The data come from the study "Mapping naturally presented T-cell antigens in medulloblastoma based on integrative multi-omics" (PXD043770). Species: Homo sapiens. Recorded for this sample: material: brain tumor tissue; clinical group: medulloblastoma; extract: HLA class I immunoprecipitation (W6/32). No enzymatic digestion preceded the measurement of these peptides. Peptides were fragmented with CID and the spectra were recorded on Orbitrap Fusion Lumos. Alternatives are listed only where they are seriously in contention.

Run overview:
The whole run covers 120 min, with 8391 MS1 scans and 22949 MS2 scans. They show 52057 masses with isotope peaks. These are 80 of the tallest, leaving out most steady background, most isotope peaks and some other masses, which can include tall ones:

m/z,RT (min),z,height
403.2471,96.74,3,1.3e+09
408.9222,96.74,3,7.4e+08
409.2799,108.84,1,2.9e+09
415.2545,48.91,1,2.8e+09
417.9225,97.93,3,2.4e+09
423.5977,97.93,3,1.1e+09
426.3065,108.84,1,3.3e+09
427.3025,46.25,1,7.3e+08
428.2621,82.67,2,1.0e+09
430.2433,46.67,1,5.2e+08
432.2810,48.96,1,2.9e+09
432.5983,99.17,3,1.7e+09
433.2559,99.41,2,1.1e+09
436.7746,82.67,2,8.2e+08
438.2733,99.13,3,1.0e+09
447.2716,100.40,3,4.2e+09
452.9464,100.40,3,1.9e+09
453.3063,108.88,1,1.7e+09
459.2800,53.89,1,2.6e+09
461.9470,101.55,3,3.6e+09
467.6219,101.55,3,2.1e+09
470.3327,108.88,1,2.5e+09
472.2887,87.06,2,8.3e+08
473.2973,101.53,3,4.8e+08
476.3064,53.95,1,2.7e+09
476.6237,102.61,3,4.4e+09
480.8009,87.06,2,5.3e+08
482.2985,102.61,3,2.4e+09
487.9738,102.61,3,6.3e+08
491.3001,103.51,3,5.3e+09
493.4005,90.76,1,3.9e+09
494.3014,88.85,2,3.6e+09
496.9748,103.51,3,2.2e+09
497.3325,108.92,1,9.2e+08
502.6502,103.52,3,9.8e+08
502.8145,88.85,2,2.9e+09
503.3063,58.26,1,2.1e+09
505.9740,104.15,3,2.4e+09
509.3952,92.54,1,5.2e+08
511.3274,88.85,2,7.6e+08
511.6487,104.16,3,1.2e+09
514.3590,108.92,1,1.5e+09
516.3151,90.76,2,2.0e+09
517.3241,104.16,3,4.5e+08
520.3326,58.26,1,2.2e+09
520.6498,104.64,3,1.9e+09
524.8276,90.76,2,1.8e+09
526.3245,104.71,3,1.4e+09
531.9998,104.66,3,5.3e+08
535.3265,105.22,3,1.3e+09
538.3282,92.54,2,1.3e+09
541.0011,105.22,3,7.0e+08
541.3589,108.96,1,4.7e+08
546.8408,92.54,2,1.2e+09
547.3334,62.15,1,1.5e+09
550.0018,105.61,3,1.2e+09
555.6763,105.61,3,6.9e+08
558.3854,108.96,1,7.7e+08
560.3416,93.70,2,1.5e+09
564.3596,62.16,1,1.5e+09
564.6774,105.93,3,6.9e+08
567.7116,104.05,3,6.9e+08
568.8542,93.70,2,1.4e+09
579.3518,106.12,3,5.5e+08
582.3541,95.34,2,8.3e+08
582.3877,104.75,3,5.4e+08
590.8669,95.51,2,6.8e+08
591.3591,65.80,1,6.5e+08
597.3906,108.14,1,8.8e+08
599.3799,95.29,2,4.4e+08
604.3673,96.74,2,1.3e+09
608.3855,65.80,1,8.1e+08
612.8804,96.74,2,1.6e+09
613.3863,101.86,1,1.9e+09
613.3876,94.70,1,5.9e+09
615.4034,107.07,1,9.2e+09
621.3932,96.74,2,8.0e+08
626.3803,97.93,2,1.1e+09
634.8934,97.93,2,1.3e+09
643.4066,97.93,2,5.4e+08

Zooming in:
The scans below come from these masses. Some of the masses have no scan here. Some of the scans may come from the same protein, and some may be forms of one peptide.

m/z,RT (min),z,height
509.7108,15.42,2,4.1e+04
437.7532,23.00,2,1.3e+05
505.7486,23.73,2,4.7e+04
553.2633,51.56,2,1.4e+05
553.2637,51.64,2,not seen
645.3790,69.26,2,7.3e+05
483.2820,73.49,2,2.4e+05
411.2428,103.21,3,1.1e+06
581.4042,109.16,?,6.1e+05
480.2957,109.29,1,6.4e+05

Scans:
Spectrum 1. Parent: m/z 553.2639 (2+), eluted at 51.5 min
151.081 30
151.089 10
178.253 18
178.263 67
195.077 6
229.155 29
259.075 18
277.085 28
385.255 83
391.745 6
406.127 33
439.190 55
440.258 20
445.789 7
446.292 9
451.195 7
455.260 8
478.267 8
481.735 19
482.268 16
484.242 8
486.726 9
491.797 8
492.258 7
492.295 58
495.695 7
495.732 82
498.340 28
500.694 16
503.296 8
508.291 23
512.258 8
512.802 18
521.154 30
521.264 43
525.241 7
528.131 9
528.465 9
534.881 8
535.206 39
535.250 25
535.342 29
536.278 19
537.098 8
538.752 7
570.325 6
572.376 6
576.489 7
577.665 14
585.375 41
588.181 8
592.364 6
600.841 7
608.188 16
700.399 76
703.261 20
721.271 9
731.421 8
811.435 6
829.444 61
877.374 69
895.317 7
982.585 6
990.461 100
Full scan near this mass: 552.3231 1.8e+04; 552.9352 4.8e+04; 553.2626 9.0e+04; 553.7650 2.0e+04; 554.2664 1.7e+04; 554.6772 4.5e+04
Peak labels: 229.155 y2 | 259.075 b2-H2O | 277.085 b2 | 385.255 y3 | 406.127 b3 | 439.190 b7++ | 486.726 b8-H2O++ | 495.732 b8++ | 498.340 y4 | 521.154 b4 | 521.264 precursor-CH4SO++ | 585.375 y5 | 608.188 b5 | 700.399 y6 | 703.261 b6-H2O | 721.271 b6 | 811.435 y7-H2O | 829.444 y7 | 877.374 b7 | 990.461 b8
Interpretation: M(ox)EEDSIRLP
Assignment confidence: very strong, 99%
From: Transcription factor ETV6 (ETV6, P41212)

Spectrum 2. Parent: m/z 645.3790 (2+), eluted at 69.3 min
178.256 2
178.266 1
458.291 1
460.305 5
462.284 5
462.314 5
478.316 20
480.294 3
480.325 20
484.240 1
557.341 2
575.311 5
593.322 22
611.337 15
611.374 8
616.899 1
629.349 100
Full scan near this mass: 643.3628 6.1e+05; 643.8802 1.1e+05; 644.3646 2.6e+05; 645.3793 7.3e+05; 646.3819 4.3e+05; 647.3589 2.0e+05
Peak labels: no assignments
Interpretation: no peptide assigned

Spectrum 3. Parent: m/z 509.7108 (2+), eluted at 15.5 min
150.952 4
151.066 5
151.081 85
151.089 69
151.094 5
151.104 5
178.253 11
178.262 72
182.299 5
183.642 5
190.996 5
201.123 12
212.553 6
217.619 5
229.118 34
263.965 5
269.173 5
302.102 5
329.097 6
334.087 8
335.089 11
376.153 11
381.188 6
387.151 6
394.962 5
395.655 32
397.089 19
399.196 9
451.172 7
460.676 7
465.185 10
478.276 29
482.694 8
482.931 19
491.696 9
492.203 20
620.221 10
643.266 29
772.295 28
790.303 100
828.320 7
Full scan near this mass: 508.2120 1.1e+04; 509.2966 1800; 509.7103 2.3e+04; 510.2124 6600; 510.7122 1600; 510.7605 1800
Peak labels: 201.123 a2 | 229.118 b2 | 376.153 b3 | 381.188 y4-H2O | 395.655 y7++ | 399.196 y4 | 451.172 y8-H2O++ | 465.185 b8++ | 620.221 b5 | 643.266 y6 | 772.295 y7-H2O | 790.303 y7 | 828.320 b7
Interpretation: VEM(ox)EDAHTA
Assignment confidence: very strong, 99%
From: Protein phosphatase 1A (PPM1A, P35813) (or a close relative)

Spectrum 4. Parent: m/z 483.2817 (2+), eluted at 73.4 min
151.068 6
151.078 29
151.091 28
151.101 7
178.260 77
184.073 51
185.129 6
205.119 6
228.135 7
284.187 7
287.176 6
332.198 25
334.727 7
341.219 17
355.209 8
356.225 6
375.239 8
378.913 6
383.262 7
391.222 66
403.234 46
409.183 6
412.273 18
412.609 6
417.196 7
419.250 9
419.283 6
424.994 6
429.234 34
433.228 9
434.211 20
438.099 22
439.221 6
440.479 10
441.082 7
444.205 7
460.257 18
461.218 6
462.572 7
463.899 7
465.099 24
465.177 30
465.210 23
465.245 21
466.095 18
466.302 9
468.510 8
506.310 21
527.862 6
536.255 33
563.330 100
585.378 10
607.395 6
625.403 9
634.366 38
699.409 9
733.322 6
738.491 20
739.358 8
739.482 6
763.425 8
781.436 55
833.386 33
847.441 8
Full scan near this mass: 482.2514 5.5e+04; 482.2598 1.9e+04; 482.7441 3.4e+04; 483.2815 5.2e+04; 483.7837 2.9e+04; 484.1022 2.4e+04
Peak labels: 185.129 b2 | 332.198 b3 | 375.239 a4 | 391.222 y7++ | 403.234 b4 | 460.257 b5 | 506.310 y4 | 563.330 y5 | 634.366 y6 | 763.425 b7 | 781.436 y7
Interpretation: ALFAGFRAL
Assignment confidence: very strong, 99%
From: WD repeat-containing protein 36 (WDR36, Q8NI36)

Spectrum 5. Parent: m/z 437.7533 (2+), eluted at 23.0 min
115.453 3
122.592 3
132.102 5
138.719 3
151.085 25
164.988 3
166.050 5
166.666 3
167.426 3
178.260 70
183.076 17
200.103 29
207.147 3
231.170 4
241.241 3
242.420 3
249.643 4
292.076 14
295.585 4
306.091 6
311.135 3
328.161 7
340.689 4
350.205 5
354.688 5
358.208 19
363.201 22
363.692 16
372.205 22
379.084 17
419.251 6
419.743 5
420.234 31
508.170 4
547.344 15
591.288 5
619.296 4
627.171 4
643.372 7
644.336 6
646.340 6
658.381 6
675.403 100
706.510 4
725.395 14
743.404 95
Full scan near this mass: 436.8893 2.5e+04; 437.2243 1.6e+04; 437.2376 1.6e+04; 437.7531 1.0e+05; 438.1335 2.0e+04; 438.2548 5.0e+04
Peak labels: 132.102 y1 | 183.076 b2-NH3 | 200.103 b2 | 231.170 y2 | 311.135 b3-NH3 | 328.161 b3 | 358.208 internal QKT | 363.201 b7-H2O++ | 363.692 b7-NH3++ | 372.205 b7++ | 419.251 y4 | 547.344 y5 | 644.336 b6 | 658.381 y6-NH3 | 675.403 y6 | 725.395 b7-H2O | 743.404 b7
Interpretation: AQQKTSVI
Assignment confidence: very strong, 99%
From: Prolow-density lipoprotein receptor-related protein 1 (LRP1, Q07954)

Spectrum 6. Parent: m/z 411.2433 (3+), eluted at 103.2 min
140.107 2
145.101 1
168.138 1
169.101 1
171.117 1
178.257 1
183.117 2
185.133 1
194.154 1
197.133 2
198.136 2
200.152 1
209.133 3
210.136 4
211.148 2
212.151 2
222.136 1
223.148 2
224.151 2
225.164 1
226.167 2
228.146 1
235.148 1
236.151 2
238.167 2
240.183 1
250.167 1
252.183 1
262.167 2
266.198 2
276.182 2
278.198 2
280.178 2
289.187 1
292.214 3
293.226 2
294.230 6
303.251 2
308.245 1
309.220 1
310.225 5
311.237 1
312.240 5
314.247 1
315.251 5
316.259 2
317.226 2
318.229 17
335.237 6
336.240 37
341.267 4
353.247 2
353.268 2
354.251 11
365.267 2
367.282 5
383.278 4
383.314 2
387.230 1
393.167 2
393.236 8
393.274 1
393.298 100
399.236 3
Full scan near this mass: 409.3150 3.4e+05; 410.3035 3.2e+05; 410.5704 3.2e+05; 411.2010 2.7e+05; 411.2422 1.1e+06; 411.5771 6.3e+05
Peak labels: no assignments
Interpretation: no confident match

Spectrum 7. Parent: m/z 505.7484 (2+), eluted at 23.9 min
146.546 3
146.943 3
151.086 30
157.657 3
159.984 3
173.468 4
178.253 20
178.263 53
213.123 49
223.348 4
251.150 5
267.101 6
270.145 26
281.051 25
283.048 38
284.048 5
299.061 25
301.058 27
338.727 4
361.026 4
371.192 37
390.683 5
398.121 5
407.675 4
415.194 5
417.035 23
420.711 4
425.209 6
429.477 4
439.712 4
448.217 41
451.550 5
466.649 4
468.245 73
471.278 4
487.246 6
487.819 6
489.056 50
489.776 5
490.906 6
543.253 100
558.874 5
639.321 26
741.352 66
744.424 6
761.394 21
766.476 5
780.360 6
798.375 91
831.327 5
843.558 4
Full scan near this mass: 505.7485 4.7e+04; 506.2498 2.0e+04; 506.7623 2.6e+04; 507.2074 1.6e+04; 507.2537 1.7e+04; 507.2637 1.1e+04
Peak labels: 213.123 y2 | 270.145 y3 | 371.192 y4 | 390.683 b7-H2O++ | 415.194 b3 | 448.217 b8++ | 468.245 y5 | 543.253 b4 | 741.352 b6 | 780.360 b7-H2O | 798.375 b7
Interpretation: REEQPTGPP
Assignment confidence: very strong, 99%
From: OTU domain-containing protein 7B (OTUD7B, Q6GQQ9)

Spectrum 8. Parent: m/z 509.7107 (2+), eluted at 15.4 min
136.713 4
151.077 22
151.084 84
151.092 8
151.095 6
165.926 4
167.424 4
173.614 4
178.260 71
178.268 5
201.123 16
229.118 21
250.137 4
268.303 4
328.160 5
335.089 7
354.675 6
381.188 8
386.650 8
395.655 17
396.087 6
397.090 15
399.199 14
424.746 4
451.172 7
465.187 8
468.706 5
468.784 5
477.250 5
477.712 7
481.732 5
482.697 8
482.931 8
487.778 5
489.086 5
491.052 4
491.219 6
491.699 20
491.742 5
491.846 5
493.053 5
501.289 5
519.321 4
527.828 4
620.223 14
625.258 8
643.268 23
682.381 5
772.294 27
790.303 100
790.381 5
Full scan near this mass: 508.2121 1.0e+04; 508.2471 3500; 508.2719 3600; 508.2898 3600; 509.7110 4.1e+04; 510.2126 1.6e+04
The same precursor as scan 3 and at about the same time. The peaks in common include scan 3's b2, b5, b8++, y4, y6, y7 and y7++.
Peak labels: 201.123 a2 | 229.118 b2 | 328.160 y3 | 381.188 y4-H2O | 386.650 y7-H2O++ | 395.655 y7++ | 399.199 y4 | 451.172 y8-H2O++ | 465.187 b8++ | 477.712 precursor-CH4SO++ | 620.223 b5 | 625.258 y6-H2O | 643.268 y6 | 772.294 y7-H2O | 790.303 y7
Interpretation: VEM(ox)EDAHTA
Assignment confidence: very strong, 99%
From: Protein phosphatase 1A (PPM1A, P35813) (or a close relative)

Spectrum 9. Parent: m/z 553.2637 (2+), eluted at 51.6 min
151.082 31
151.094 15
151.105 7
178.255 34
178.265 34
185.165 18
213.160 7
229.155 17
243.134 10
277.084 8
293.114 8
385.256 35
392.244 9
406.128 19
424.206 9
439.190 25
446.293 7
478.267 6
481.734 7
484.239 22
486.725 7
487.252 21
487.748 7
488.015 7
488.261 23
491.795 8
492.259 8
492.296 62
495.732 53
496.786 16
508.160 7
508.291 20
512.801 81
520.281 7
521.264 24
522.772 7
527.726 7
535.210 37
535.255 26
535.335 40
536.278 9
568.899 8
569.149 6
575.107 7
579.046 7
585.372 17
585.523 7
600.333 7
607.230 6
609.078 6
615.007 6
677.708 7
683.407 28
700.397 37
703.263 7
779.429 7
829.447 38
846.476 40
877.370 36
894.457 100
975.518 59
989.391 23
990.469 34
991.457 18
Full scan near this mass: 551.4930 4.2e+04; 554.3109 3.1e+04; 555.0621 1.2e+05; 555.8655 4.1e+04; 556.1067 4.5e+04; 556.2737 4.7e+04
The same precursor as scan 1 and at about the same time. Shared peaks include that scan's b7, b7++, b8++, y2, y3, y5, y6 and y7.
Peak labels: 229.155 y2 | 277.084 b2 | 385.256 y3 | 406.128 b3 | 439.190 b7++ | 486.725 b8-H2O++ | 495.732 b8++ | 521.264 precursor-CH4SO++ | 585.372 y5 | 700.397 y6 | 703.263 b6-H2O | 829.447 y7 | 877.370 b7
Interpretation: M(ox)EEDSIRLP
Assignment confidence: very strong, 99%
From: Transcription factor ETV6 (ETV6, P41212)
Another precursor seems to contribute: VIDQKVYEI, charge 2, m/z 553.81; its peaks: 213.160 b2 | 424.206 y3 | 683.407 b6 | 779.429 y6 | 846.476 b7 | 894.457 y7 | 975.518 b8

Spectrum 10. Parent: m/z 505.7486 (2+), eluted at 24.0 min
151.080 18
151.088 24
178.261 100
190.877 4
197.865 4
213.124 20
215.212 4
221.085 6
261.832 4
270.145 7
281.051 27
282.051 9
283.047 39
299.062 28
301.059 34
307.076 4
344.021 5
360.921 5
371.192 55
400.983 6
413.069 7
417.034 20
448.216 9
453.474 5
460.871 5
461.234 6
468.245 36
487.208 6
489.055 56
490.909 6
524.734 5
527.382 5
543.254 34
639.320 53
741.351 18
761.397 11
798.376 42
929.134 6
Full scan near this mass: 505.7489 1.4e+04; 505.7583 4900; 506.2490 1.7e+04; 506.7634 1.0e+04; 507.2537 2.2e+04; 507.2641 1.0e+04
The same precursor as scan 7 and at about the same time. Shared peaks include that scan's b4, b6, b7, b8++, y2, y3, y4 and y5.
Peak labels: 213.124 y2 | 270.145 y3 | 371.192 y4 | 448.216 b8++ | 468.245 y5 | 543.254 b4 | 741.351 b6 | 798.376 b7
Interpretation: REEQPTGPP
Assignment confidence: very strong, 99%
From: OTU domain-containing protein 7B (OTUD7B, Q6GQQ9)

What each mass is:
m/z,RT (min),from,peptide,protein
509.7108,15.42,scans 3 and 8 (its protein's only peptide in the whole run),VEM(ox)EDAHTA,PPM1A (or a close relative) (rests on one peptide)
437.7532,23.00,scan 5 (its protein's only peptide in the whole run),AQQKTSVI,LRP1 (rests on one peptide)
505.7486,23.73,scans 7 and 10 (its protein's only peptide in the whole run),REEQPTGPP,OTUD7B (rests on one peptide)
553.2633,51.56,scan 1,M(ox)EEDSIRLP,ETV6
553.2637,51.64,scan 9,M(ox)EEDSIRLP,ETV6
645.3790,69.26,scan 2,unassigned,-
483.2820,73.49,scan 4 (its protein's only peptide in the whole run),ALFAGFRAL,WDR36 (rests on one peptide)
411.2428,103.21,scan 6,unassigned,-
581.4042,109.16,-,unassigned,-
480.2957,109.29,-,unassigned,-